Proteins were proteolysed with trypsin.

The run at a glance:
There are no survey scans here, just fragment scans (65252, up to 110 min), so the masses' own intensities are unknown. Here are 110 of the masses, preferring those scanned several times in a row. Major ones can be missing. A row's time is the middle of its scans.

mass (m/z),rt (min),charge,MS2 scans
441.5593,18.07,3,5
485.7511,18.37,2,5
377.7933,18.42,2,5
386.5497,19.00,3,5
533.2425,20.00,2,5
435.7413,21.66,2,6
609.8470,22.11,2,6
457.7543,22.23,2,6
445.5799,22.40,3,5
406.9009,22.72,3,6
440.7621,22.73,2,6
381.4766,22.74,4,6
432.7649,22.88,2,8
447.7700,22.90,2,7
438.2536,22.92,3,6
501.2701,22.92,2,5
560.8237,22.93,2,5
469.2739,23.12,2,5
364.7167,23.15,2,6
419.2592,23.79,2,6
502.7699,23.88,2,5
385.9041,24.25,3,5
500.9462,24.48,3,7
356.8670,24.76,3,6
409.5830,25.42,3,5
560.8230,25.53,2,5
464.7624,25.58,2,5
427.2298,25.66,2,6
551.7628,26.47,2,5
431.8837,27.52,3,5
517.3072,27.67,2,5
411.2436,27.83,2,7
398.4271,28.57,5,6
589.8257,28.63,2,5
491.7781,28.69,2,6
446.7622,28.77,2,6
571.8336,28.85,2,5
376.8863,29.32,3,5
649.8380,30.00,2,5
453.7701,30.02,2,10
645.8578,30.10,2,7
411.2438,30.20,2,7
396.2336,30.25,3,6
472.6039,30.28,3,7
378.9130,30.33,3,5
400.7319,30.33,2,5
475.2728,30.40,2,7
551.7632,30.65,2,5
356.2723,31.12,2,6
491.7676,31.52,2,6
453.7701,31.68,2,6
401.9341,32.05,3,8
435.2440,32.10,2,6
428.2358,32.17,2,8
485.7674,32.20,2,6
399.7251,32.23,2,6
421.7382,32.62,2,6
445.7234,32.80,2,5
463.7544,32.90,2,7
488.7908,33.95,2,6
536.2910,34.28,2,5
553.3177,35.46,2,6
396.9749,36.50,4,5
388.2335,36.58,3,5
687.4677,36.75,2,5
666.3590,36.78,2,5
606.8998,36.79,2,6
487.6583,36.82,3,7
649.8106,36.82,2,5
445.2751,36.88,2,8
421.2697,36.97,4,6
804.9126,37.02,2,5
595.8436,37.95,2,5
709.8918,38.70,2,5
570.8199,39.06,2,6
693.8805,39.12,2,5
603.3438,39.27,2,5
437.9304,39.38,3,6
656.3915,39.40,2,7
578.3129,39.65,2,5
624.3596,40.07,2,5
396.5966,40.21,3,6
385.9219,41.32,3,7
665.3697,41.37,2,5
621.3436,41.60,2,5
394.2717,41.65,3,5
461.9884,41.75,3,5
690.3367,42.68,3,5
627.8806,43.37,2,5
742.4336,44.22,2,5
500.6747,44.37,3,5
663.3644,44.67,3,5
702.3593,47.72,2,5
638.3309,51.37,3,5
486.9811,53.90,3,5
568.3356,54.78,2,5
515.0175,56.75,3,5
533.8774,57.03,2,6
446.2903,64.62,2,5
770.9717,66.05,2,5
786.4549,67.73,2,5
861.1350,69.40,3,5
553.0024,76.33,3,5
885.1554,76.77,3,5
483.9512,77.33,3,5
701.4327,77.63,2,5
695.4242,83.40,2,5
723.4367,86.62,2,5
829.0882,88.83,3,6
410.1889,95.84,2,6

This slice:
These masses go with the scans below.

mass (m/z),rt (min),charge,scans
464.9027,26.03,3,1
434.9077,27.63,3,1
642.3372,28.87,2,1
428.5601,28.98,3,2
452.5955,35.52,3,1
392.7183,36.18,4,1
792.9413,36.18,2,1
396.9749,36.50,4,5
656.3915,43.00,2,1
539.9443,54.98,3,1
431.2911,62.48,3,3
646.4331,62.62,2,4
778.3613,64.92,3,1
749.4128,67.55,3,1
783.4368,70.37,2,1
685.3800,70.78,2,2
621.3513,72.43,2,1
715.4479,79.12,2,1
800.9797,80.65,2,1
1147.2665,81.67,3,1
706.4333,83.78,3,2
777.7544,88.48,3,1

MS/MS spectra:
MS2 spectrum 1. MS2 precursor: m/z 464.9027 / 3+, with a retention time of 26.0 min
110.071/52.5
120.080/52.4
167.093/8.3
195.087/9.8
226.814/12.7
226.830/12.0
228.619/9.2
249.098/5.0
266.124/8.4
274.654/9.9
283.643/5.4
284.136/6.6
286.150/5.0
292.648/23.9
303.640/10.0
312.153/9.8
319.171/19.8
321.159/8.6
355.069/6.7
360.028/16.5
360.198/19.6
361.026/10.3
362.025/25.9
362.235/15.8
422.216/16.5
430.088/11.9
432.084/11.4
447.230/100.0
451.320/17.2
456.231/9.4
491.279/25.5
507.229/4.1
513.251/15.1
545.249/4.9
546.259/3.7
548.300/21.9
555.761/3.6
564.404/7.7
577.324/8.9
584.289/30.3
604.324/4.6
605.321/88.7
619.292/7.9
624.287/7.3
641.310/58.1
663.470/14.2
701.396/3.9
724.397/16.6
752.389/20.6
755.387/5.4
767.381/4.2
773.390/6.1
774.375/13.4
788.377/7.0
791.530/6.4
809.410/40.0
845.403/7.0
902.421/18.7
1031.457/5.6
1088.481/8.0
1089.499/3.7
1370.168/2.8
Candidate peptides:
- [TMTpro]-GEGGFGHSGRQ, probability 99%
Interpreted peaks:
110.071/52.5 <imm(H)>
120.080/52.4 <imm(F)>
167.093/8.3 <internal-GH-CO>
195.087/9.8 <internal-GH>
226.814/12.7 <?>
226.830/12.0 <?>
228.619/9.2 <?>
249.098/5.0 <?>
266.124/8.4 <?>
274.654/9.9 <?>
283.643/5.4 <y5-H2O++>
284.136/6.6 <y5-NH3++>
286.150/5.0 <y2-NH3>
292.648/23.9 <y5++>
303.640/10.0 <?>
312.153/9.8 <y6-H2O++>
319.171/19.8 <?>
321.159/8.6 <y6++>
355.069/6.7 <?>
360.028/16.5 <?>
360.198/19.6 <y3>
361.026/10.3 <?>
362.025/25.9 <?>
362.235/15.8 <b1>
422.216/16.5 <?>
430.088/11.9 <?>
432.084/11.4 <?>
447.230/100.0 <y4>
451.320/17.2 <?>
456.231/9.4 <?>
491.279/25.5 <b2>
507.229/4.1 <y10-H2O++>
513.251/15.1 <?>
545.249/4.9 <?>
546.259/3.7 <?>
548.300/21.9 <b3>
555.761/3.6 <?>
564.404/7.7 <?>
577.324/8.9 <a4>
584.289/30.3 <y5>
604.324/4.6 <?>
605.321/88.7 <b4>
619.292/7.9 <?>
624.287/7.3 <y6-NH3>
641.310/58.1 <y6>
663.470/14.2 <?>
701.396/3.9 <?>
724.397/16.6 <a5>
752.389/20.6 <b5>
755.387/5.4 <?>
767.381/4.2 <?>
773.390/6.1 <?>
774.375/13.4 <?>
788.377/7.0 <y7>
791.530/6.4 <?>
809.410/40.0 <b6>
845.403/7.0 <y8>
902.421/18.7 <y9>
1031.457/5.6 <y10>
1088.481/8.0 <?>
1089.499/3.7 <?>
1370.168/2.8 <?>

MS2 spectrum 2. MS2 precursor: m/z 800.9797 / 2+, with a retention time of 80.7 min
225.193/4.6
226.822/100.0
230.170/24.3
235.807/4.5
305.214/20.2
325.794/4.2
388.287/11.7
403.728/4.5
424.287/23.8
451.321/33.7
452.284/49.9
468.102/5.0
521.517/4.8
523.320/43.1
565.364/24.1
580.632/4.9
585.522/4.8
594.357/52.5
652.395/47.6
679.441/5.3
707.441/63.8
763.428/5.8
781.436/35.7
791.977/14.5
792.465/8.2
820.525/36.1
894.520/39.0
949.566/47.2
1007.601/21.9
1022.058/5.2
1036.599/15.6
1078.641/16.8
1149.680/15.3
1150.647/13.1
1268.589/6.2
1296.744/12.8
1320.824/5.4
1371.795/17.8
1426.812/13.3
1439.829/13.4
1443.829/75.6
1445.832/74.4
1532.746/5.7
Candidate peptides:
- [TMTpro]-FAALLESNK[TMTpro], probability 99%
Interpreted peaks:
225.193/4.6 <?>
226.822/100.0 <?>
230.170/24.3 <?>
235.807/4.5 <?>
305.214/20.2 <whole tag>
325.794/4.2 <?>
388.287/11.7 <?>
403.728/4.5 <?>
424.287/23.8 <a1>
451.321/33.7 <y1>
452.284/49.9 <b1>
468.102/5.0 <?>
521.517/4.8 <?>
523.320/43.1 <b2>
565.364/24.1 <y2>
580.632/4.9 <?>
585.522/4.8 <?>
594.357/52.5 <b3>
652.395/47.6 <y3>
679.441/5.3 <?>
707.441/63.8 <b4>
763.428/5.8 <y4-H2O>
781.436/35.7 <y4>
791.977/14.5 <p-H2O++>
792.465/8.2 <p-NH3++>
820.525/36.1 <b5>
894.520/39.0 <y5>
949.566/47.2 <b6>
1007.601/21.9 <y6>
1022.058/5.2 <?>
1036.599/15.6 <b7>
1078.641/16.8 <y7>
1149.680/15.3 <y8>
1150.647/13.1 <b8>
1268.589/6.2 <?>
1296.744/12.8 <?>
1320.824/5.4 <?>
1371.795/17.8 <?>
1426.812/13.3 <?>
1439.829/13.4 <?>
1443.829/75.6 <?>
1445.832/74.4 <?>
1532.746/5.7 <?>

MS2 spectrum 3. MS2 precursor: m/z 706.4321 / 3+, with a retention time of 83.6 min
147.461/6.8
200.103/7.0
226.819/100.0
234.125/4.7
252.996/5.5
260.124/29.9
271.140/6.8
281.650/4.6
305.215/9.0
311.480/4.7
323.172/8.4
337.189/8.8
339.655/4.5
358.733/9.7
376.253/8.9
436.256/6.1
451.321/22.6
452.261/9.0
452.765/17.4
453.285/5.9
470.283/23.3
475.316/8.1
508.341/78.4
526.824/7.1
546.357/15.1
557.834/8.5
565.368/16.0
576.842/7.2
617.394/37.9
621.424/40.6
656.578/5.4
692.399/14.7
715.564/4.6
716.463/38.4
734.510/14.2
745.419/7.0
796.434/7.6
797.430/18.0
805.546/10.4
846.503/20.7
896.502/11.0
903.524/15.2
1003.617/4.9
Candidate peptides: no confident match

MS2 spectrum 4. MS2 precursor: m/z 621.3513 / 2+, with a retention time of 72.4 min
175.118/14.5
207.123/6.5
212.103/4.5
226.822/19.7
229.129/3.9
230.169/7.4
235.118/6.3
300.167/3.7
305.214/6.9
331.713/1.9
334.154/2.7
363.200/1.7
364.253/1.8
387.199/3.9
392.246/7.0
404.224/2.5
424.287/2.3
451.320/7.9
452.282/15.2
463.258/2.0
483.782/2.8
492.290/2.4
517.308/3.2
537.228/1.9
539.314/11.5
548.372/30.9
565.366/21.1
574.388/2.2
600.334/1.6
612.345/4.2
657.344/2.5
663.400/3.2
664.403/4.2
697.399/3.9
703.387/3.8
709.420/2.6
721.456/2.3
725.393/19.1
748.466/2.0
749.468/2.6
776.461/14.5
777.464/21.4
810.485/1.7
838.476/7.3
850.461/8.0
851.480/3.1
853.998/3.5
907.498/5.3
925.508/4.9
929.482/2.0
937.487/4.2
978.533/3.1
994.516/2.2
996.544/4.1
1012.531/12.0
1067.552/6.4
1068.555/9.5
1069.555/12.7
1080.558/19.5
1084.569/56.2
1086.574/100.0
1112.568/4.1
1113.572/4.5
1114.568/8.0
Candidate peptides:
- [TMTpro]-SFWLSAAR, probability 99%
Interpreted peaks:
175.118/14.5 <y1>
207.123/6.5 <?>
212.103/4.5 <?>
226.822/19.7 <?>
229.129/3.9 <y2-NH3>
230.169/7.4 <?>
235.118/6.3 <?>
300.167/3.7 <y3-NH3>
305.214/6.9 <whole tag>
331.713/1.9 <?>
334.154/2.7 <?>
363.200/1.7 <?>
364.253/1.8 <a1>
387.199/3.9 <y4-NH3>
392.246/7.0 <b1>
404.224/2.5 <y4>
424.287/2.3 <?>
451.320/7.9 <?>
452.282/15.2 <?>
463.258/2.0 <?>
483.782/2.8 <?>
492.290/2.4 <?>
517.308/3.2 <y5>
537.228/1.9 <?>
539.314/11.5 <b2>
548.372/30.9 <?>
565.366/21.1 <?>
574.388/2.2 <?>
600.334/1.6 <?>
612.345/4.2 <p-H2O++>
657.344/2.5 <?>
663.400/3.2 <?>
664.403/4.2 <?>
697.399/3.9 <a3>
703.387/3.8 <y6>
709.420/2.6 <?>
721.456/2.3 <?>
725.393/19.1 <b3>
748.466/2.0 <?>
749.468/2.6 <?>
776.461/14.5 <?>
777.464/21.4 <?>
810.485/1.7 <a4>
838.476/7.3 <b4>
850.461/8.0 <y7>
851.480/3.1 <?>
853.998/3.5 <?>
907.498/5.3 <b5-H2O>
925.508/4.9 <b5>
929.482/2.0 <?>
937.487/4.2 <?>
978.533/3.1 <b6-H2O>
994.516/2.2 <?>
996.544/4.1 <b6>
1012.531/12.0 <?>
1067.552/6.4 <?>
1068.555/9.5 <?>
1069.555/12.7 <?>
1080.558/19.5 <?>
1084.569/56.2 <?>
1086.574/100.0 <?>
1112.568/4.1 <?>
1113.572/4.5 <?>
1114.568/8.0 <?>

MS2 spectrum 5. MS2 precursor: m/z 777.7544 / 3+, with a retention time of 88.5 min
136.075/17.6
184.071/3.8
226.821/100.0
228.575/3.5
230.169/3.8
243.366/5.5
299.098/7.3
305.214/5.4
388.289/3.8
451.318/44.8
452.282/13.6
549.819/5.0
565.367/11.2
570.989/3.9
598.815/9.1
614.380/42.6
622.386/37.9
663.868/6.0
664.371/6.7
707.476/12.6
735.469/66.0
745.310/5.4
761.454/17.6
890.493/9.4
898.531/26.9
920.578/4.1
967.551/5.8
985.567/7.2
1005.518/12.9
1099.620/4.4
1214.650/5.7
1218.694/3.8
Candidate peptides:
- [TMTpro]-FLGIYSNNLDEFYK[TMTpro], probability 99%
Interpreted peaks:
136.075/17.6 <imm(Y)>
184.071/3.8 <?>
226.821/100.0 <?>
228.575/3.5 <?>
230.169/3.8 <?>
243.366/5.5 <?>
299.098/7.3 <?>
305.214/5.4 <whole tag>
388.289/3.8 <?>
451.318/44.8 <y1>
452.282/13.6 <b1>
549.819/5.0 <?>
565.367/11.2 <b2>
570.989/3.9 <?>
598.815/9.1 <?>
614.380/42.6 <y2>
622.386/37.9 <b3>
663.868/6.0 <?>
664.371/6.7 <?>
707.476/12.6 <a4>
735.469/66.0 <b4>
745.310/5.4 <?>
761.454/17.6 <y3>
890.493/9.4 <y4>
898.531/26.9 <b5>
920.578/4.1 <?>
967.551/5.8 <b6-H2O>
985.567/7.2 <b6>
1005.518/12.9 <y5>
1099.620/4.4 <b7>
1214.650/5.7 <?>
1218.694/3.8 <?>

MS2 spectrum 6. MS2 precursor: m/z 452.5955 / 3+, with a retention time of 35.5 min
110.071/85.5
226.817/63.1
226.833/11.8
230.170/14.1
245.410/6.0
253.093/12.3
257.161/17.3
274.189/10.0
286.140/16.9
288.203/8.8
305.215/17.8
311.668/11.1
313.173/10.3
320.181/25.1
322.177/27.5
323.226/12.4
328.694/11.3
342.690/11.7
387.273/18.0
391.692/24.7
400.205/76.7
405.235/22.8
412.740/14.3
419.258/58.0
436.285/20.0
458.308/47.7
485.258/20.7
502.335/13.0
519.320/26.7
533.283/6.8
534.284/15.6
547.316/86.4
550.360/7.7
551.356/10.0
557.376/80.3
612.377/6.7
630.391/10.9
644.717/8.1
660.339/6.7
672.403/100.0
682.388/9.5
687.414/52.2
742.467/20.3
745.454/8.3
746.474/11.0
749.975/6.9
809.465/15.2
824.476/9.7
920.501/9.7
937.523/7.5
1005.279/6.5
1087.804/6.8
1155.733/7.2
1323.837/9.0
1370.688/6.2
Candidate peptides:
- [TMTpro]-NQHDVAIVR, probability 99%
Interpreted peaks:
110.071/85.5 <imm(H)>
226.817/63.1 <?>
226.833/11.8 <?>
230.170/14.1 <?>
245.410/6.0 <?>
253.093/12.3 <internal-HD>
257.161/17.3 <y2-NH3>
274.189/10.0 <y2>
286.140/16.9 <internal-DVA>
288.203/8.8 <?>
305.215/17.8 <whole tag>
311.668/11.1 <?>
313.173/10.3 <?>
320.181/25.1 <?>
322.177/27.5 <?>
323.226/12.4 <?>
328.694/11.3 <?>
342.690/11.7 <b3++>
387.273/18.0 <y3>
391.692/24.7 <b4-NH3++>
400.205/76.7 <b4++>
405.235/22.8 <y7++>
412.740/14.3 <?>
419.258/58.0 <b1>
436.285/20.0 <?>
458.308/47.7 <y4>
485.258/20.7 <b6++>
502.335/13.0 <?>
519.320/26.7 <a2>
533.283/6.8 <b7-NH3++>
534.284/15.6 <?>
547.316/86.4 <b2>
550.360/7.7 <?>
551.356/10.0 <?>
557.376/80.3 <y5>
612.377/6.7 <?>
630.391/10.9 <?>
644.717/8.1 <?>
660.339/6.7 <?>
672.403/100.0 <y6>
682.388/9.5 <?>
687.414/52.2 <?>
742.467/20.3 <?>
745.454/8.3 <?>
746.474/11.0 <?>
749.975/6.9 <?>
809.465/15.2 <y7>
824.476/9.7 <?>
920.501/9.7 <y8-NH3>
937.523/7.5 <y8>
1005.279/6.5 <?>
1087.804/6.8 <?>
1155.733/7.2 <?>
1323.837/9.0 <?>
1370.688/6.2 <?>

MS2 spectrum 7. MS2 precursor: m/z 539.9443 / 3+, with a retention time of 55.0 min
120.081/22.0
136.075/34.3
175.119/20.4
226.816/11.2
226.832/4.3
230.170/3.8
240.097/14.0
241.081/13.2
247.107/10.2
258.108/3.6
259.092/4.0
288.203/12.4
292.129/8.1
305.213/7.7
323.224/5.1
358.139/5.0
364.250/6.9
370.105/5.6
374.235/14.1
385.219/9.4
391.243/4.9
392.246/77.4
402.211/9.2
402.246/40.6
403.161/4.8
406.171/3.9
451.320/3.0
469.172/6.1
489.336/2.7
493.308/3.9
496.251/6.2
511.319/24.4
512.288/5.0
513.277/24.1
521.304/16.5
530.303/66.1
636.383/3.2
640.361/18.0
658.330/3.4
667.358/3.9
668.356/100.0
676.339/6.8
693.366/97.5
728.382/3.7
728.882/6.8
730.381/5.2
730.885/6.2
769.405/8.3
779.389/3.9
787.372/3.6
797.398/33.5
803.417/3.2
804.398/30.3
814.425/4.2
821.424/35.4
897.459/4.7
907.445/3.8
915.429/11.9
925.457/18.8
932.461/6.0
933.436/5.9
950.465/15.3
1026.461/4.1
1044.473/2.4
Candidate peptides:
- [TMTpro]-SFEEQYQNLR, probability 99%
Interpreted peaks:
120.081/22.0 <imm(F)>
136.075/34.3 <imm(Y)>
175.119/20.4 <y1>
226.816/11.2 <?>
226.832/4.3 <?>
230.170/3.8 <?>
240.097/14.0 <internal-EQ-H2O>
241.081/13.2 <internal-EE-H2O>
247.107/10.2 <?>
258.108/3.6 <internal-EQ>
259.092/4.0 <internal-EE>
288.203/12.4 <y2>
292.129/8.1 <internal-QY>
305.213/7.7 <whole tag>
323.224/5.1 <?>
358.139/5.0 <?>
364.250/6.9 <a1>
370.105/5.6 <?>
374.235/14.1 <?>
385.219/9.4 <y3-NH3>
391.243/4.9 <?>
392.246/77.4 <b1>
402.211/9.2 <?>
402.246/40.6 <y3>
403.161/4.8 <?>
406.171/3.9 <internal-YQN>
451.320/3.0 <?>
469.172/6.1 <?>
489.336/2.7 <?>
493.308/3.9 <?>
496.251/6.2 <?>
511.319/24.4 <a2>
512.288/5.0 <?>
513.277/24.1 <y4-NH3>
521.304/16.5 <b2-H2O>
530.303/66.1 <y4>
636.383/3.2 <?>
640.361/18.0 <a3>
658.330/3.4 <?>
667.358/3.9 <?>
668.356/100.0 <b3>
676.339/6.8 <y5-NH3>
693.366/97.5 <y5>
728.382/3.7 <?>
728.882/6.8 <?>
730.381/5.2 <?>
730.885/6.2 <?>
769.405/8.3 <a4>
779.389/3.9 <b4-H2O>
787.372/3.6 <?>
797.398/33.5 <b4>
803.417/3.2 <?>
804.398/30.3 <y6-NH3>
814.425/4.2 <?>
821.424/35.4 <y6>
897.459/4.7 <a5>
907.445/3.8 <b5-H2O>
915.429/11.9 <?>
925.457/18.8 <b5>
932.461/6.0 <y7-H2O>
933.436/5.9 <y7-NH3>
950.465/15.3 <y7>
1026.461/4.1 <?>
1044.473/2.4 <?>

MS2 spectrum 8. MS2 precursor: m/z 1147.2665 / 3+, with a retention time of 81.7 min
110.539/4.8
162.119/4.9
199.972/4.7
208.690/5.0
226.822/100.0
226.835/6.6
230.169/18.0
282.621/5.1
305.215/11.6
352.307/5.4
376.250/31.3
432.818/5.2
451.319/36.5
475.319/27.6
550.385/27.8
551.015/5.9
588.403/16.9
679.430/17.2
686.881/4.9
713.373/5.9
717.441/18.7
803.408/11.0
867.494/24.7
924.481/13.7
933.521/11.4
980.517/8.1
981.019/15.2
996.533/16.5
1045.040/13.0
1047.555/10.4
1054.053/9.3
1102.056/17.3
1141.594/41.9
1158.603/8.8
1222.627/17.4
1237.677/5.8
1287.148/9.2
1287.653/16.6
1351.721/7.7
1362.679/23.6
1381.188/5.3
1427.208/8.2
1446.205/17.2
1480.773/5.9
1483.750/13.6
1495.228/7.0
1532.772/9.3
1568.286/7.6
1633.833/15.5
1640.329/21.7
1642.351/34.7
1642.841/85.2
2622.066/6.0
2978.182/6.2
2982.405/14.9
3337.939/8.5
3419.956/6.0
Candidate peptides:
- [TMTpro]-AVIESENSAERDQLLENLQEGMEVK[TMTpro], probability 99%
Interpreted peaks:
110.539/4.8 <?>
162.119/4.9 <?>
199.972/4.7 <?>
208.690/5.0 <?>
226.822/100.0 <?>
226.835/6.6 <?>
230.169/18.0 <?>
282.621/5.1 <?>
305.215/11.6 <whole tag>
352.307/5.4 <?>
376.250/31.3 <b1>
432.818/5.2 <?>
451.319/36.5 <y1>
475.319/27.6 <b2>
550.385/27.8 <y2>
551.015/5.9 <?>
588.403/16.9 <b3>
679.430/17.2 <y3>
686.881/4.9 <?>
713.373/5.9 <?>
717.441/18.7 <b4>
803.408/11.0 <b12++>
867.494/24.7 <y5>
924.481/13.7 <?>
933.521/11.4 <b6>
980.517/8.1 <b15++>
981.019/15.2 <b15++ isotope>
996.533/16.5 <y6>
1045.040/13.0 <b16++>
1047.555/10.4 <b7>
1054.053/9.3 <?>
1102.056/17.3 <b17++>
1141.594/41.9 <p-NH3+++>
1158.603/8.8 <b18++>
1222.627/17.4 <b19++>
1237.677/5.8 <y8>
1287.148/9.2 <b20++>
1287.653/16.6 <b20++ isotope>
1351.721/7.7 <y9>
1362.679/23.6 <?>
1381.188/5.3 <b22++>
1427.208/8.2 <?>
1446.205/17.2 <?>
1480.773/5.9 <y10>
1483.750/13.6 <?>
1495.228/7.0 <b24++>
1532.772/9.3 <y24++>
1568.286/7.6 <?>
1633.833/15.5 <?>
1640.329/21.7 <?>
1642.351/34.7 <?>
1642.841/85.2 <?>
2622.066/6.0 <?>
2978.182/6.2 <?>
2982.405/14.9 <?>
3337.939/8.5 <?>
3419.956/6.0 <?>

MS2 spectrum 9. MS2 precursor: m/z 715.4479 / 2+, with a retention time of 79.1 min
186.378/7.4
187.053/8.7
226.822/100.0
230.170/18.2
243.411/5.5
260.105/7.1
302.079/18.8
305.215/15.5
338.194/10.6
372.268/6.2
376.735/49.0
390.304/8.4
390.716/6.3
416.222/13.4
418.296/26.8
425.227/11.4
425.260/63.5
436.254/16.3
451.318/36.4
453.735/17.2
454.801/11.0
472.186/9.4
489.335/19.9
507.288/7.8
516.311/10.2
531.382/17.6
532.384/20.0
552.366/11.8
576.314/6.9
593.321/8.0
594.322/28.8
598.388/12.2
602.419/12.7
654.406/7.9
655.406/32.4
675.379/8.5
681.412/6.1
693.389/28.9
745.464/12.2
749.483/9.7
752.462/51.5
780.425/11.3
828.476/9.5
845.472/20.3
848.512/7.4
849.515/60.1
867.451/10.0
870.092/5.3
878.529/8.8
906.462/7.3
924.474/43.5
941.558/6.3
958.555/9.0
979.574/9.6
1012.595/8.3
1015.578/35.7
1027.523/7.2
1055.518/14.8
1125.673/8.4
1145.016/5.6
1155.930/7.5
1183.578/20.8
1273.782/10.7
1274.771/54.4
Candidate peptides:
- [TMTpro]-IALFETK[TMTpro], probability 99%
Interpreted peaks:
186.378/7.4 <?>
187.053/8.7 <?>
226.822/100.0 <?>
230.170/18.2 <?>
243.411/5.5 <?>
260.105/7.1 <?>
302.079/18.8 <?>
305.215/15.5 <whole tag>
338.194/10.6 <?>
372.268/6.2 <?>
376.735/49.0 <?>
390.304/8.4 <a1>
390.716/6.3 <?>
416.222/13.4 <?>
418.296/26.8 <b1>
425.227/11.4 <?>
425.260/63.5 <?>
436.254/16.3 <?>
451.318/36.4 <y1>
453.735/17.2 <?>
454.801/11.0 <?>
472.186/9.4 <?>
489.335/19.9 <b2>
507.288/7.8 <?>
516.311/10.2 <?>
531.382/17.6 <?>
532.384/20.0 <?>
552.366/11.8 <y2>
576.314/6.9 <?>
593.321/8.0 <?>
594.322/28.8 <?>
598.388/12.2 <?>
602.419/12.7 <b3>
654.406/7.9 <?>
655.406/32.4 <?>
675.379/8.5 <?>
681.412/6.1 <y3>
693.389/28.9 <?>
745.464/12.2 <?>
749.483/9.7 <b4>
752.462/51.5 <?>
780.425/11.3 <?>
828.476/9.5 <y4>
845.472/20.3 <?>
848.512/7.4 <?>
849.515/60.1 <?>
867.451/10.0 <?>
870.092/5.3 <?>
878.529/8.8 <b5>
906.462/7.3 <?>
924.474/43.5 <?>
941.558/6.3 <y5>
958.555/9.0 <?>
979.574/9.6 <b6>
1012.595/8.3 <y6>
1015.578/35.7 <?>
1027.523/7.2 <?>
1055.518/14.8 <?>
1125.673/8.4 <?>
1145.016/5.6 <?>
1155.930/7.5 <?>
1183.578/20.8 <?>
1273.782/10.7 <?>
1274.771/54.4 <?>
Apparently also in the isolation window: [TMTpro]-MASVSSGMQLPPGFK[TMTpro], 3+, precursor 715.73. Ions: b2 507.288, b3 594.322, y2 598.388, y3 655.406, b4 693.389, y4 752.462, b5 780.425, y5 849.515, b6 867.451, b7 924.474, b8 1055.518, b9 1183.578

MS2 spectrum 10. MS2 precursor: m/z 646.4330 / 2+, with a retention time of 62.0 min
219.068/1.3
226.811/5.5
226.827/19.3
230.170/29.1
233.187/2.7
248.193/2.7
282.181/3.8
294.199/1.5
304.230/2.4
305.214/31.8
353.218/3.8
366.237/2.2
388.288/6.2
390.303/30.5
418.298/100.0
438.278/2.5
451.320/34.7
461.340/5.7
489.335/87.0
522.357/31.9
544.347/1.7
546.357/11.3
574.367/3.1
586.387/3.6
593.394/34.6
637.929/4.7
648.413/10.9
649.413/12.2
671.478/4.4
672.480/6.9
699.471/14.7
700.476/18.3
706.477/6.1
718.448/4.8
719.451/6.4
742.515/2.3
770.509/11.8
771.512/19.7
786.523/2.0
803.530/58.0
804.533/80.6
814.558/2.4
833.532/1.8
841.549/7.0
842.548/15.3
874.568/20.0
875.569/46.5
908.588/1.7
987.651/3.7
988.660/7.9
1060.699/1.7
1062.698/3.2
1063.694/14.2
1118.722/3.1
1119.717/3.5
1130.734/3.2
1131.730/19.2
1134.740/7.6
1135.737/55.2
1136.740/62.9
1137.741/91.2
Candidate peptides:
- [TMTpro]-LAPIAAK[TMTpro], probability 99%
Interpreted peaks:
219.068/1.3 <?>
226.811/5.5 <?>
226.827/19.3 <?>
230.170/29.1 <?>
233.187/2.7 <?>
248.193/2.7 <?>
282.181/3.8 <internal-API>
294.199/1.5 <?>
304.230/2.4 <?>
305.214/31.8 <whole tag>
353.218/3.8 <internal-APIA>
366.237/2.2 <?>
388.288/6.2 <?>
390.303/30.5 <a1>
418.298/100.0 <b1>
438.278/2.5 <?>
451.320/34.7 <y1>
461.340/5.7 <a2>
489.335/87.0 <b2>
522.357/31.9 <y2>
544.347/1.7 <?>
546.357/11.3 <?>
574.367/3.1 <?>
586.387/3.6 <b3>
593.394/34.6 <y3>
637.929/4.7 <?>
648.413/10.9 <?>
649.413/12.2 <?>
671.478/4.4 <a4>
672.480/6.9 <?>
699.471/14.7 <b4>
700.476/18.3 <?>
706.477/6.1 <y4>
718.448/4.8 <?>
719.451/6.4 <?>
742.515/2.3 <a5>
770.509/11.8 <b5>
771.512/19.7 <?>
786.523/2.0 <?>
803.530/58.0 <y5>
804.533/80.6 <?>
814.558/2.4 <?>
833.532/1.8 <?>
841.549/7.0 <b6>
842.548/15.3 <?>
874.568/20.0 <y6>
875.569/46.5 <?>
908.588/1.7 <?>
987.651/3.7 <?>
988.660/7.9 <?>
1060.699/1.7 <?>
1062.698/3.2 <?>
1063.694/14.2 <?>
1118.722/3.1 <?>
1119.717/3.5 <?>
1130.734/3.2 <?>
1131.730/19.2 <?>
1134.740/7.6 <?>
1135.737/55.2 <?>
1136.740/62.9 <?>
1137.741/91.2 <?>

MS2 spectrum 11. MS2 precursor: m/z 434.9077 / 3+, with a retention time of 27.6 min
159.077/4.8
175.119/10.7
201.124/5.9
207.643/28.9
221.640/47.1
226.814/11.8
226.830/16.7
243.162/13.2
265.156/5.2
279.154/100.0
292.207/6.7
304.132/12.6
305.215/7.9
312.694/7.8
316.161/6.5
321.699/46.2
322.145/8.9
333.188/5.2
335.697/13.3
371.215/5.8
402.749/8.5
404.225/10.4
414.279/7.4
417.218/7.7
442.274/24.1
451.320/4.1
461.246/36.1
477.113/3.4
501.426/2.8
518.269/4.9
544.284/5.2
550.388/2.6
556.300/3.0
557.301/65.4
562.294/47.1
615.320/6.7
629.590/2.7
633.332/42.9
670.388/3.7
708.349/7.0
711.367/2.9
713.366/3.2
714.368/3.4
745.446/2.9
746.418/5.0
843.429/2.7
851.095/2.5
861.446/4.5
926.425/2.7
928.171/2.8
Candidate peptides:
- [TMTpro]-HDIATGATGR, probability 99%
Interpreted peaks:
159.077/4.8 <internal-TG>
175.119/10.7 <y1>
201.124/5.9 <?>
207.643/28.9 <?>
221.640/47.1 <b1++>
226.814/11.8 <?>
226.830/16.7 <?>
243.162/13.2 <?>
265.156/5.2 <?>
279.154/100.0 <b2++>
292.207/6.7 <?>
304.132/12.6 <?>
305.215/7.9 <whole tag>
312.694/7.8 <?>
316.161/6.5 <y3-NH3>
321.699/46.2 <?>
322.145/8.9 <?>
333.188/5.2 <y3>
335.697/13.3 <b3++>
371.215/5.8 <b4++>
402.749/8.5 <?>
404.225/10.4 <y4>
414.279/7.4 <a1>
417.218/7.7 <?>
442.274/24.1 <b1>
451.320/4.1 <?>
461.246/36.1 <y5>
477.113/3.4 <?>
501.426/2.8 <?>
518.269/4.9 <?>
544.284/5.2 <y6-H2O>
550.388/2.6 <?>
556.300/3.0 <?>
557.301/65.4 <b2>
562.294/47.1 <y6>
615.320/6.7 <y7-H2O>
629.590/2.7 <?>
633.332/42.9 <y7>
670.388/3.7 <b3>
708.349/7.0 <?>
711.367/2.9 <?>
713.366/3.2 <?>
714.368/3.4 <?>
745.446/2.9 <?>
746.418/5.0 <y8>
843.429/2.7 <y9-H2O>
851.095/2.5 <?>
861.446/4.5 <y9>
926.425/2.7 <?>
928.171/2.8 <?>

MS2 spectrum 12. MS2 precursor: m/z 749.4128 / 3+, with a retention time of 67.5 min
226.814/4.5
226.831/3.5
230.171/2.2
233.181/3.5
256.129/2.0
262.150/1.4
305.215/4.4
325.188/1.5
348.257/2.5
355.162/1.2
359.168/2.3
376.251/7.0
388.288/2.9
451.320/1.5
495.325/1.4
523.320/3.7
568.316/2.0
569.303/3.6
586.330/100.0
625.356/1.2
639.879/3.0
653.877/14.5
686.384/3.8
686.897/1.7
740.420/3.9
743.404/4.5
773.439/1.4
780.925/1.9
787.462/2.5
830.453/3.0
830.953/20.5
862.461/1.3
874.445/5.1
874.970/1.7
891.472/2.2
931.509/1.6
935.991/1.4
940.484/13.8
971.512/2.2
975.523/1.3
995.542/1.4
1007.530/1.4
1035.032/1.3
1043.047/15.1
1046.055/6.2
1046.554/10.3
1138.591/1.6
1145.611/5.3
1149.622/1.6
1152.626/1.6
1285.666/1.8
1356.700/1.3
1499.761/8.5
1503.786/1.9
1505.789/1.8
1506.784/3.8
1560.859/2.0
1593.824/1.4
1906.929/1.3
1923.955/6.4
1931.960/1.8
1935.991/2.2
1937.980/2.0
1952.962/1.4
Candidate peptides:
- [TMTpro]-AFYGMK[TMTpro]PAADPLNSR, probability 99%
Interpreted peaks:
226.814/4.5 <?>
226.831/3.5 <?>
230.171/2.2 <?>
233.181/3.5 <?>
256.129/2.0 <?>
262.150/1.4 <y2>
305.215/4.4 <whole tag>
325.188/1.5 <internal-PLN>
348.257/2.5 <a1>
355.162/1.2 <internal-PAAD>
359.168/2.3 <y3-NH3>
376.251/7.0 <b1>
388.288/2.9 <?>
451.320/1.5 <?>
495.325/1.4 <a2>
523.320/3.7 <b2>
568.316/2.0 <y5-H2O>
569.303/3.6 <y5-NH3>
586.330/100.0 <y5>
625.356/1.2 <?>
639.879/3.0 <?>
653.877/14.5 <b6++>
686.384/3.8 <b3>
686.897/1.7 <y10++>
740.420/3.9 <?>
743.404/4.5 <b4>
773.439/1.4 <b9++>
780.925/1.9 <y12++>
787.462/2.5 <?>
830.453/3.0 <?>
830.953/20.5 <b10++>
862.461/1.3 <y13++>
874.445/5.1 <b5>
874.970/1.7 <?>
891.472/2.2 <?>
931.509/1.6 <?>
935.991/1.4 <y14++>
940.484/13.8 <y9>
971.512/2.2 <?>
975.523/1.3 <?>
995.542/1.4 <?>
1007.530/1.4 <?>
1035.032/1.3 <?>
1043.047/15.1 <?>
1046.055/6.2 <?>
1046.554/10.3 <?>
1138.591/1.6 <?>
1145.611/5.3 <?>
1149.622/1.6 <?>
1152.626/1.6 <?>
1285.666/1.8 <?>
1356.700/1.3 <?>
1499.761/8.5 <?>
1503.786/1.9 <?>
1505.789/1.8 <?>
1506.784/3.8 <?>
1560.859/2.0 <y12>
1593.824/1.4 <?>
1906.929/1.3 <?>
1923.955/6.4 <?>
1931.960/1.8 <?>
1935.991/2.2 <?>
1937.980/2.0 <?>
1952.962/1.4 <?>

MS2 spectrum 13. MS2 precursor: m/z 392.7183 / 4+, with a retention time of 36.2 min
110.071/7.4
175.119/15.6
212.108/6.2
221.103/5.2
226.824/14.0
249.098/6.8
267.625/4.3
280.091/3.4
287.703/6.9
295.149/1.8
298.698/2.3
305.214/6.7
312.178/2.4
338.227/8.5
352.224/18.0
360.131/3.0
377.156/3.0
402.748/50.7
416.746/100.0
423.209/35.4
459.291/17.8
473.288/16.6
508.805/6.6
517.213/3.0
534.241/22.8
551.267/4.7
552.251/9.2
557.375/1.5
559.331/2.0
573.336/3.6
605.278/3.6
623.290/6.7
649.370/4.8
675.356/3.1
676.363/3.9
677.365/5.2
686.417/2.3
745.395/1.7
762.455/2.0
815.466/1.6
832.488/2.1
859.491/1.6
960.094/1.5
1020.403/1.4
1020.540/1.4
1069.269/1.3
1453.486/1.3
Candidate peptides:
- [TMTpro]-LREEIAEQ[Ammonia-loss]HR, probability 75%
- something else, probability 25%
Interpreted peaks:
110.071/7.4 <imm(H)>
175.119/15.6 <y1>
212.108/6.2 <y3++>
221.103/5.2 <internal-Q[Ammonia-loss]H-CO>
226.824/14.0 <?>
249.098/6.8 <internal-Q[Ammonia-loss]H>
267.625/4.3 <y4-H2O++>
280.091/3.4 <?>
287.703/6.9 <b2++>
295.149/1.8 <y2-NH3>
298.698/2.3 <?>
305.214/6.7 <whole tag>
312.178/2.4 <y2>
338.227/8.5 <?>
352.224/18.0 <b3++>
360.131/3.0 <?>
377.156/3.0 <?>
402.748/50.7 <?>
416.746/100.0 <b4++>
423.209/35.4 <y3>
459.291/17.8 <?>
473.288/16.6 <b5++>
508.805/6.6 <b6++>
517.213/3.0 <?>
534.241/22.8 <y4-H2O>
551.267/4.7 <?>
552.251/9.2 <y4>
557.375/1.5 <b2-NH3>
559.331/2.0 <?>
573.336/3.6 <?>
605.278/3.6 <y5-H2O>
623.290/6.7 <y5>
649.370/4.8 <?>
675.356/3.1 <?>
676.363/3.9 <?>
677.365/5.2 <?>
686.417/2.3 <b3-NH3>
745.395/1.7 <?>
762.455/2.0 <?>
815.466/1.6 <?>
832.488/2.1 <b4>
859.491/1.6 <?>
960.094/1.5 <?>
1020.403/1.4 <?>
1020.540/1.4 <?>
1069.269/1.3 <?>
1453.486/1.3 <?>

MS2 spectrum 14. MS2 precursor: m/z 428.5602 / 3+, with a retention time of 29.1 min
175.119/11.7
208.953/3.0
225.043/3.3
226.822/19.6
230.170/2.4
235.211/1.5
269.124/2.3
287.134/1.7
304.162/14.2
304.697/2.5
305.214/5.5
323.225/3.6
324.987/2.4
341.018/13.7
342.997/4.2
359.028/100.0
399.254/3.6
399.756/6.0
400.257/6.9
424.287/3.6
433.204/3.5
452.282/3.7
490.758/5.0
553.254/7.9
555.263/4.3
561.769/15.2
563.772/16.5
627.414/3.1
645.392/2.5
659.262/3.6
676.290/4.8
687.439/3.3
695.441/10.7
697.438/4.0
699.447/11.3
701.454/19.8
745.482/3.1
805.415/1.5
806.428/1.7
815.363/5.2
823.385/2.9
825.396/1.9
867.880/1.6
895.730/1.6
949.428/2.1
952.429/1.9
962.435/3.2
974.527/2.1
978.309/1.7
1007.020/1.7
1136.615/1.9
Candidate peptides:
- [TMTpro]-FRNEEER, probability 98%
Interpreted peaks:
175.119/11.7 <y1>
208.953/3.0 <?>
225.043/3.3 <?>
226.822/19.6 <?>
230.170/2.4 <?>
235.211/1.5 <?>
269.124/2.3 <?>
287.134/1.7 <y2-NH3>
304.162/14.2 <y2>
304.697/2.5 <b2++>
305.214/5.5 <whole tag>
323.225/3.6 <?>
324.987/2.4 <?>
341.018/13.7 <?>
342.997/4.2 <?>
359.028/100.0 <?>
399.254/3.6 <?>
399.756/6.0 <?>
400.257/6.9 <?>
424.287/3.6 <a1>
433.204/3.5 <y3>
452.282/3.7 <b1>
490.758/5.0 <b5++>
553.254/7.9 <?>
555.263/4.3 <?>
561.769/15.2 <?>
563.772/16.5 <?>
627.414/3.1 <?>
645.392/2.5 <?>
659.262/3.6 <y5-NH3>
676.290/4.8 <y5>
687.439/3.3 <?>
695.441/10.7 <?>
697.438/4.0 <?>
699.447/11.3 <?>
701.454/19.8 <?>
745.482/3.1 <?>
805.415/1.5 <?>
806.428/1.7 <?>
815.363/5.2 <y6-NH3>
823.385/2.9 <?>
825.396/1.9 <?>
867.880/1.6 <?>
895.730/1.6 <?>
949.428/2.1 <?>
952.429/1.9 <?>
962.435/3.2 <?>
974.527/2.1 <?>
978.309/1.7 <?>
1007.020/1.7 <?>
1136.615/1.9 <?>

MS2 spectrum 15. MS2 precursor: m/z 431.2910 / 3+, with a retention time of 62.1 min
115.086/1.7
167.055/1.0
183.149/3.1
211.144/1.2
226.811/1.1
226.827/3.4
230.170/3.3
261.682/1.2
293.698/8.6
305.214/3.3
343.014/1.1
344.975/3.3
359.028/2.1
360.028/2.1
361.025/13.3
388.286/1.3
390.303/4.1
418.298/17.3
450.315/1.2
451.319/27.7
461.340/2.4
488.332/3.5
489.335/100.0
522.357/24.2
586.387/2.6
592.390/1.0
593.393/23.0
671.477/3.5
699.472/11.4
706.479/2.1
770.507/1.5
Same neutral mass as scan 10, in a different charge state and at about the same time. Recurring here: that scan's b2, b3, b4, b5, y1, y2, y3 and y4.
Candidate peptides:
- [TMTpro]-LAPIAAK[TMTpro], probability 99%
Interpreted peaks:
115.086/1.7 <?>
167.055/1.0 <?>
183.149/3.1 <internal-PI-CO>
211.144/1.2 <internal-PI>
226.811/1.1 <?>
226.827/3.4 <?>
230.170/3.3 <?>
261.682/1.2 <y2++>
293.698/8.6 <?>
305.214/3.3 <whole tag>
343.014/1.1 <?>
344.975/3.3 <?>
359.028/2.1 <?>
360.028/2.1 <?>
361.025/13.3 <?>
388.286/1.3 <?>
390.303/4.1 <a1>
418.298/17.3 <b1>
450.315/1.2 <?>
451.319/27.7 <y1>
461.340/2.4 <a2>
488.332/3.5 <?>
489.335/100.0 <b2>
522.357/24.2 <y2>
586.387/2.6 <b3>
592.390/1.0 <?>
593.393/23.0 <y3>
671.477/3.5 <a4>
699.472/11.4 <b4>
706.479/2.1 <y4>
770.507/1.5 <b5>

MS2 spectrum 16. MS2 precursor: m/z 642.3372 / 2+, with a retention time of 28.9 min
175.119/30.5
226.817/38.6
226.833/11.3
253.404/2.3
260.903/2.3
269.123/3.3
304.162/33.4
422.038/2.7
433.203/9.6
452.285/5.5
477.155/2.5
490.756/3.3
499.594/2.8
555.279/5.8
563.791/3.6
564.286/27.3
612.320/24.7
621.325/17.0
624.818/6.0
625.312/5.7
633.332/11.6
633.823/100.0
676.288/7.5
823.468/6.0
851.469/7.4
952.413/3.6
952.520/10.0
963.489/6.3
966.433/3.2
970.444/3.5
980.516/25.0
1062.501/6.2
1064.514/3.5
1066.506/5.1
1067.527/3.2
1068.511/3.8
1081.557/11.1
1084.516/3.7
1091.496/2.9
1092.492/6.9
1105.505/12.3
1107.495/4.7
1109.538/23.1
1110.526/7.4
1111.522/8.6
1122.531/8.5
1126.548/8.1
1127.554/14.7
Same neutral mass as scan 14, at another charge and at about the same time. The peaks in common include scan 14's b1, b5++, y1, y2, y3 and y5.
Candidate peptides:
- [TMTpro]-FRNEEER, probability 95%
Interpreted peaks:
175.119/30.5 <y1>
226.817/38.6 <?>
226.833/11.3 <?>
253.404/2.3 <?>
260.903/2.3 <?>
269.123/3.3 <?>
304.162/33.4 <y2>
422.038/2.7 <?>
433.203/9.6 <y3>
452.285/5.5 <b1>
477.155/2.5 <?>
490.756/3.3 <b5++>
499.594/2.8 <?>
555.279/5.8 <b6++>
563.791/3.6 <?>
564.286/27.3 <?>
612.320/24.7 <?>
621.325/17.0 <?>
624.818/6.0 <?>
625.312/5.7 <?>
633.332/11.6 <p-H2O++>
633.823/100.0 <p-NH3++>
676.288/7.5 <y5>
823.468/6.0 <a4>
851.469/7.4 <b4>
952.413/3.6 <?>
952.520/10.0 <a5>
963.489/6.3 <b5-NH3>
966.433/3.2 <?>
970.444/3.5 <?>
980.516/25.0 <b5>
1062.501/6.2 <?>
1064.514/3.5 <?>
1066.506/5.1 <?>
1067.527/3.2 <?>
1068.511/3.8 <?>
1081.557/11.1 <?>
1084.516/3.7 <?>
1091.496/2.9 <?>
1092.492/6.9 <?>
1105.505/12.3 <?>
1107.495/4.7 <?>
1109.538/23.1 <?>
1110.526/7.4 <?>
1111.522/8.6 <?>
1122.531/8.5 <?>
1126.548/8.1 <?>
1127.554/14.7 <?>

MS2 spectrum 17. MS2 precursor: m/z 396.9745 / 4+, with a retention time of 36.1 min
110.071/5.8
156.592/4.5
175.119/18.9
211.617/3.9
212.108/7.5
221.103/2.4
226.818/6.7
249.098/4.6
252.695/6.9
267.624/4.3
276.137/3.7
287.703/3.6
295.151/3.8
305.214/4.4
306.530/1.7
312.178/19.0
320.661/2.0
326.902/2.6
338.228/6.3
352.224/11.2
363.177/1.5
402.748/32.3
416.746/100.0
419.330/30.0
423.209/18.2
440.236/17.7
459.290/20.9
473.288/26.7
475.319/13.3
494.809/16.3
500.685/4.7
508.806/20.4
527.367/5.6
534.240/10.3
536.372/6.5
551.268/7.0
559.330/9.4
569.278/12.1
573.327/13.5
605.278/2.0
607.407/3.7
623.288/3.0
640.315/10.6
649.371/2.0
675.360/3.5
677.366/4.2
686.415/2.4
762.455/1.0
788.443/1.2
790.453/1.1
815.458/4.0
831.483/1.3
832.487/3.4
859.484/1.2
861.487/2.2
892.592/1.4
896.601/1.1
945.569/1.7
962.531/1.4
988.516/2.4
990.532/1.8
Candidate peptides:
- [TMTpro]-LREEIAEQHR, probability 99%
Interpreted peaks:
110.071/5.8 <imm(H)>
156.592/4.5 <y2++>
175.119/18.9 <y1>
211.617/3.9 <?>
212.108/7.5 <y3-NH3++>
221.103/2.4 <?>
226.818/6.7 <?>
249.098/4.6 <?>
252.695/6.9 <?>
267.624/4.3 <?>
276.137/3.7 <y4-H2O++>
287.703/3.6 <b2++>
295.151/3.8 <y2-NH3>
305.214/4.4 <whole tag>
306.530/1.7 <?>
312.178/19.0 <y2>
320.661/2.0 <y5++>
326.902/2.6 <?>
338.228/6.3 <?>
352.224/11.2 <b3++>
363.177/1.5 <?>
402.748/32.3 <?>
416.746/100.0 <b4++>
419.330/30.0 <?>
423.209/18.2 <y3-NH3>
440.236/17.7 <y3>
459.290/20.9 <?>
473.288/26.7 <b5++>
475.319/13.3 <?>
494.809/16.3 <?>
500.685/4.7 <?>
508.806/20.4 <b6++>
527.367/5.6 <?>
534.240/10.3 <?>
536.372/6.5 <?>
551.268/7.0 <y4-H2O>
559.330/9.4 <?>
569.278/12.1 <y4>
573.327/13.5 <b7++>
605.278/2.0 <?>
607.407/3.7 <?>
623.288/3.0 <y5-NH3>
640.315/10.6 <y5>
649.371/2.0 <?>
675.360/3.5 <?>
677.366/4.2 <?>
686.415/2.4 <b3-NH3>
762.455/1.0 <?>
788.443/1.2 <?>
790.453/1.1 <?>
815.458/4.0 <b4-NH3>
831.483/1.3 <?>
832.487/3.4 <b4>
859.484/1.2 <?>
861.487/2.2 <?>
892.592/1.4 <?>
896.601/1.1 <?>
945.569/1.7 <b5>
962.531/1.4 <?>
988.516/2.4 <?>
990.532/1.8 <?>

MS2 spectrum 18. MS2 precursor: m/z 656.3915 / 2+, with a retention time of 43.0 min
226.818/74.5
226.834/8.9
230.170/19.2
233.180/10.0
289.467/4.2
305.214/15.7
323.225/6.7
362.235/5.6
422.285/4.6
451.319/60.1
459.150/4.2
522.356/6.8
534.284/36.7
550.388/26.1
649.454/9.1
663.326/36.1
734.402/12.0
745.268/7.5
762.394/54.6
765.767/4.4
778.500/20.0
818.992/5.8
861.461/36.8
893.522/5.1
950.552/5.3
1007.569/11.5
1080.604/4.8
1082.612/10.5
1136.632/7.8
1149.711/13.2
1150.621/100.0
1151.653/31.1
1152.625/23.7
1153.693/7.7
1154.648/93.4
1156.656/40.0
Candidate peptides:
- [TMTpro]-GGDEVVK[TMTpro], probability 99%
Interpreted peaks:
226.818/74.5 <?>
226.834/8.9 <?>
230.170/19.2 <?>
233.180/10.0 <?>
289.467/4.2 <?>
305.214/15.7 <whole tag>
323.225/6.7 <?>
362.235/5.6 <b1>
422.285/4.6 <?>
451.319/60.1 <y1>
459.150/4.2 <?>
522.356/6.8 <?>
534.284/36.7 <b3>
550.388/26.1 <y2>
649.454/9.1 <y3>
663.326/36.1 <b4>
734.402/12.0 <a5>
745.268/7.5 <?>
762.394/54.6 <b5>
765.767/4.4 <?>
778.500/20.0 <y4>
818.992/5.8 <?>
861.461/36.8 <b6>
893.522/5.1 <y5>
950.552/5.3 <y6>
1007.569/11.5 <?>
1080.604/4.8 <?>
1082.612/10.5 <?>
1136.632/7.8 <?>
1149.711/13.2 <?>
1150.621/100.0 <?>
1151.653/31.1 <?>
1152.625/23.7 <?>
1153.693/7.7 <?>
1154.648/93.4 <?>
1156.656/40.0 <?>

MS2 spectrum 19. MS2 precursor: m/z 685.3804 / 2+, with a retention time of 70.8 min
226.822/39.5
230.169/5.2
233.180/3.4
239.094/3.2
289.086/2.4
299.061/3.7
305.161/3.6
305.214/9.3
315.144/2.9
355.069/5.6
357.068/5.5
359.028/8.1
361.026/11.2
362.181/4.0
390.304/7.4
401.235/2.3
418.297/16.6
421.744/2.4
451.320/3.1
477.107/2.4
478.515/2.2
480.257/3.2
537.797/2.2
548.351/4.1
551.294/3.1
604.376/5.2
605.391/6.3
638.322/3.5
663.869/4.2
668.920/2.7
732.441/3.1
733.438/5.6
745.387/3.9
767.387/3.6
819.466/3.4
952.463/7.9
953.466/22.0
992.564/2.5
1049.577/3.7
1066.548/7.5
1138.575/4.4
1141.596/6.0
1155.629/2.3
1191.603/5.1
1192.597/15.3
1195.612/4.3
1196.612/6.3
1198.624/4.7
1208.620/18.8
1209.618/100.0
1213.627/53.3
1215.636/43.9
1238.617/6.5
Candidate peptides:
- [TMTpro]-LWQSATGFR, probability 90%
Interpreted peaks:
226.822/39.5 <?>
230.169/5.2 <?>
233.180/3.4 <?>
239.094/3.2 <?>
289.086/2.4 <?>
299.061/3.7 <?>
305.161/3.6 <y2-NH3>
305.214/9.3 <whole tag>
315.144/2.9 <?>
355.069/5.6 <?>
357.068/5.5 <?>
359.028/8.1 <?>
361.026/11.2 <?>
362.181/4.0 <y3-NH3>
390.304/7.4 <a1>
401.235/2.3 <?>
418.297/16.6 <b1>
421.744/2.4 <?>
451.320/3.1 <?>
477.107/2.4 <?>
478.515/2.2 <?>
480.257/3.2 <y4>
537.797/2.2 <?>
548.351/4.1 <?>
551.294/3.1 <y5>
604.376/5.2 <b2>
605.391/6.3 <?>
638.322/3.5 <y6>
663.869/4.2 <?>
668.920/2.7 <?>
732.441/3.1 <b3>
733.438/5.6 <?>
745.387/3.9 <?>
767.387/3.6 <?>
819.466/3.4 <b4>
952.463/7.9 <y8>
953.466/22.0 <?>
992.564/2.5 <?>
1049.577/3.7 <?>
1066.548/7.5 <?>
1138.575/4.4 <?>
1141.596/6.0 <?>
1155.629/2.3 <?>
1191.603/5.1 <?>
1192.597/15.3 <?>
1195.612/4.3 <?>
1196.612/6.3 <?>
1198.624/4.7 <?>
1208.620/18.8 <?>
1209.618/100.0 <?>
1213.627/53.3 <?>
1215.636/43.9 <?>
1238.617/6.5 <?>

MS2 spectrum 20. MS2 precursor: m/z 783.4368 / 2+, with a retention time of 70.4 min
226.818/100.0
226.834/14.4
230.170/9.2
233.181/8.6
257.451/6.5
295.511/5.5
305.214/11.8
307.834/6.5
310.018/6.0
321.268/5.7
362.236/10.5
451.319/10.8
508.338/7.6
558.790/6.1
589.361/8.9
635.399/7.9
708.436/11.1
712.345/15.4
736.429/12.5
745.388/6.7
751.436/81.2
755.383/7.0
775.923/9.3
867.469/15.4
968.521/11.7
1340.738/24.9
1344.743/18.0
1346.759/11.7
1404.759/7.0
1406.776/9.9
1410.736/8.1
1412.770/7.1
Candidate peptides:
- [TMTpro]-GLNFMTM[Oxidation]K[TMTpro], probability 90%
Interpreted peaks:
226.818/100.0 <?>
226.834/14.4 <?>
230.170/9.2 <?>
233.181/8.6 <?>
257.451/6.5 <?>
295.511/5.5 <?>
305.214/11.8 <whole tag>
307.834/6.5 <?>
310.018/6.0 <?>
321.268/5.7 <?>
362.236/10.5 <b1>
451.319/10.8 <y1>
508.338/7.6 <?>
558.790/6.1 <?>
589.361/8.9 <b3>
635.399/7.9 <y3-CH4SO>
708.436/11.1 <a4>
712.345/15.4 <?>
736.429/12.5 <b4>
745.388/6.7 <?>
751.436/81.2 <p-CH4SO++>
755.383/7.0 <?>
775.923/9.3 <?>
867.469/15.4 <b5>
968.521/11.7 <b6>
1340.738/24.9 <?>
1344.743/18.0 <?>
1346.759/11.7 <?>
1404.759/7.0 <?>
1406.776/9.9 <?>
1410.736/8.1 <?>
1412.770/7.1 <?>

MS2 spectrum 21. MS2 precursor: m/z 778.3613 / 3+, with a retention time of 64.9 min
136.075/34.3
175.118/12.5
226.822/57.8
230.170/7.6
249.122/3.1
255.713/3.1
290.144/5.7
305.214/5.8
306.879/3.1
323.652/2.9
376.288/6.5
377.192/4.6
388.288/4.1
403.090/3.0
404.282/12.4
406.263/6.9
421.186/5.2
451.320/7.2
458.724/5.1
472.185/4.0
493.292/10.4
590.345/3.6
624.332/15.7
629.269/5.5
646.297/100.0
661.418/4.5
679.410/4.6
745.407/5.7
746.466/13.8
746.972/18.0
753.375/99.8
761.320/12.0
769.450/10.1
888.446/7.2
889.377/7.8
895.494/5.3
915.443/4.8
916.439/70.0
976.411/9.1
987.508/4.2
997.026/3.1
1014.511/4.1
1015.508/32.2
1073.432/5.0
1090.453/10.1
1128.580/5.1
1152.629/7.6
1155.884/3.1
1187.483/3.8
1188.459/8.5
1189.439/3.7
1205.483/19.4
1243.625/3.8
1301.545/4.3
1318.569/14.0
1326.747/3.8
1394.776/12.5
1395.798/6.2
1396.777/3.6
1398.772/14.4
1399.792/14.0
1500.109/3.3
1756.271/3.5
Candidate peptides:
- [TMTpro]-TSMEYVLDNSQDPQMDR, probability 99%
Interpreted peaks:
136.075/34.3 <imm(Y)>
175.118/12.5 <y1>
226.822/57.8 <?>
230.170/7.6 <?>
249.122/3.1 <?>
255.713/3.1 <?>
290.144/5.7 <y2>
305.214/5.8 <whole tag>
306.879/3.1 <?>
323.652/2.9 <y5++>
376.288/6.5 <?>
377.192/4.6 <?>
388.288/4.1 <?>
403.090/3.0 <?>
404.282/12.4 <?>
406.263/6.9 <b1>
421.186/5.2 <y3>
451.320/7.2 <?>
458.724/5.1 <?>
472.185/4.0 <internal-DPQM>
493.292/10.4 <b2>
590.345/3.6 <?>
624.332/15.7 <b3>
629.269/5.5 <y5-NH3>
646.297/100.0 <y5>
661.418/4.5 <?>
679.410/4.6 <?>
745.407/5.7 <?>
746.466/13.8 <?>
746.972/18.0 <?>
753.375/99.8 <b4>
761.320/12.0 <y6>
769.450/10.1 <?>
888.446/7.2 <a5>
889.377/7.8 <y7>
895.494/5.3 <?>
915.443/4.8 <?>
916.439/70.0 <b5>
976.411/9.1 <y8>
987.508/4.2 <a6>
997.026/3.1 <?>
1014.511/4.1 <?>
1015.508/32.2 <b6>
1073.432/5.0 <y9-NH3>
1090.453/10.1 <y9>
1128.580/5.1 <b7>
1152.629/7.6 <?>
1155.884/3.1 <?>
1187.483/3.8 <y10-H2O>
1188.459/8.5 <y10-NH3>
1189.439/3.7 <?>
1205.483/19.4 <y10>
1243.625/3.8 <b8>
1301.545/4.3 <y11-NH3>
1318.569/14.0 <y11>
1326.747/3.8 <?>
1394.776/12.5 <?>
1395.798/6.2 <?>
1396.777/3.6 <?>
1398.772/14.4 <?>
1399.792/14.0 <?>
1500.109/3.3 <?>
1756.271/3.5 <?>

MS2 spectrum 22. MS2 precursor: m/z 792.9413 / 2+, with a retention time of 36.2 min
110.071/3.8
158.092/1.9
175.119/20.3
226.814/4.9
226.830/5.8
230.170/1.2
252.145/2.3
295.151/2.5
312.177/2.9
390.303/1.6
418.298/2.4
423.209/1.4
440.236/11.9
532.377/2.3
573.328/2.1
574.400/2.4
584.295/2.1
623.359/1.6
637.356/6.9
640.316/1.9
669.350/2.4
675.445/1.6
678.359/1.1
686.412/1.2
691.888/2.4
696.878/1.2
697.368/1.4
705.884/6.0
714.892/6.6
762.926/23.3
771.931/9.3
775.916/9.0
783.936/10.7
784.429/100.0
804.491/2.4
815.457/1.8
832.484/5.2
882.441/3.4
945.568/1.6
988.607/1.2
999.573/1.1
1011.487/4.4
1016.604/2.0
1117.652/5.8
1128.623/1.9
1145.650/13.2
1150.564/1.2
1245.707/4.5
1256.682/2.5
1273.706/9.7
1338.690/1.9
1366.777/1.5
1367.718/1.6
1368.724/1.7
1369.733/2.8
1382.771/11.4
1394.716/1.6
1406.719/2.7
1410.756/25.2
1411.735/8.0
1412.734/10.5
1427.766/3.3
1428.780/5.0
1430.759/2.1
The same neutral mass as scan 17, in a different charge state and at about the same time. Shared peaks include scan 17's b4, b5, b7++, y1, y2, y3 and y5.
Candidate peptides:
- [TMTpro]-LREEIAEQHR, probability 99%
Interpreted peaks:
110.071/3.8 <imm(H)>
158.092/1.9 <y1-NH3>
175.119/20.3 <y1>
226.814/4.9 <?>
226.830/5.8 <?>
230.170/1.2 <?>
252.145/2.3 <?>
295.151/2.5 <y2-NH3>
312.177/2.9 <y2>
390.303/1.6 <a1>
418.298/2.4 <b1>
423.209/1.4 <y3-NH3>
440.236/11.9 <y3>
532.377/2.3 <?>
573.328/2.1 <b7++>
574.400/2.4 <b2>
584.295/2.1 <y9++>
623.359/1.6 <?>
637.356/6.9 <b8++>
640.316/1.9 <y5>
669.350/2.4 <?>
675.445/1.6 <a3>
678.359/1.1 <?>
686.412/1.2 <b3-NH3>
691.888/2.4 <?>
696.878/1.2 <b9-H2O++>
697.368/1.4 <b9-NH3++>
705.884/6.0 <b9++>
714.892/6.6 <?>
762.926/23.3 <?>
771.931/9.3 <?>
775.916/9.0 <?>
783.936/10.7 <p-H2O++>
784.429/100.0 <p-NH3++>
804.491/2.4 <a4>
815.457/1.8 <b4-NH3>
832.484/5.2 <b4>
882.441/3.4 <y7>
945.568/1.6 <b5>
988.607/1.2 <a6>
999.573/1.1 <b6-NH3>
1011.487/4.4 <y8>
1016.604/2.0 <b6>
1117.652/5.8 <a7>
1128.623/1.9 <b7-NH3>
1145.650/13.2 <b7>
1150.564/1.2 <y9-NH3>
1245.707/4.5 <a8>
1256.682/2.5 <b8-NH3>
1273.706/9.7 <b8>
1338.690/1.9 <?>
1366.777/1.5 <?>
1367.718/1.6 <?>
1368.724/1.7 <?>
1369.733/2.8 <?>
1382.771/11.4 <a9>
1394.716/1.6 <?>
1406.719/2.7 <?>
1410.756/25.2 <b9>
1411.735/8.0 <?>
1412.734/10.5 <?>
1427.766/3.3 <?>
1428.780/5.0 <?>
1430.759/2.1 <?>

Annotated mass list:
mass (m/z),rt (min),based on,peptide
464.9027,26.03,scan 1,[TMTpro]-GEGGFGHSGRQ
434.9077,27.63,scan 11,[TMTpro]-HDIATGATGR
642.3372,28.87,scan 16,[TMTpro]-FRNEEER
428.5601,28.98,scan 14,[TMTpro]-FRNEEER
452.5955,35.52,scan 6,[TMTpro]-NQHDVAIVR
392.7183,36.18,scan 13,[TMTpro]-LREEIAEQ[Ammonia-loss]HR (uncertain)
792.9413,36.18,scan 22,[TMTpro]-LREEIAEQHR
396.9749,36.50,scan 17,[TMTpro]-LREEIAEQHR
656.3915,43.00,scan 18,[TMTpro]-GGDEVVK[TMTpro]
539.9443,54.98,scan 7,[TMTpro]-SFEEQYQNLR
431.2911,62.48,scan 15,[TMTpro]-LAPIAAK[TMTpro]
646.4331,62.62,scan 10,[TMTpro]-LAPIAAK[TMTpro]
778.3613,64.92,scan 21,[TMTpro]-TSMEYVLDNSQDPQMDR
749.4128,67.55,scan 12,[TMTpro]-AFYGMK[TMTpro]PAADPLNSR
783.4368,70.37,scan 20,[TMTpro]-GLNFMTM[Oxidation]K[TMTpro]
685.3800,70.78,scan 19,[TMTpro]-LWQSATGFR
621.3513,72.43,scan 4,[TMTpro]-SFWLSAAR
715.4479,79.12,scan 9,[TMTpro]-IALFETK[TMTpro]
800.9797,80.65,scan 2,[TMTpro]-FAALLESNK[TMTpro]
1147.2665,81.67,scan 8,[TMTpro]-AVIESENSAERDQLLENLQEGMEVK[TMTpro]
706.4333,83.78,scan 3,unassigned
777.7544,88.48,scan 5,[TMTpro]-FLGIYSNNLDEFYK[TMTpro]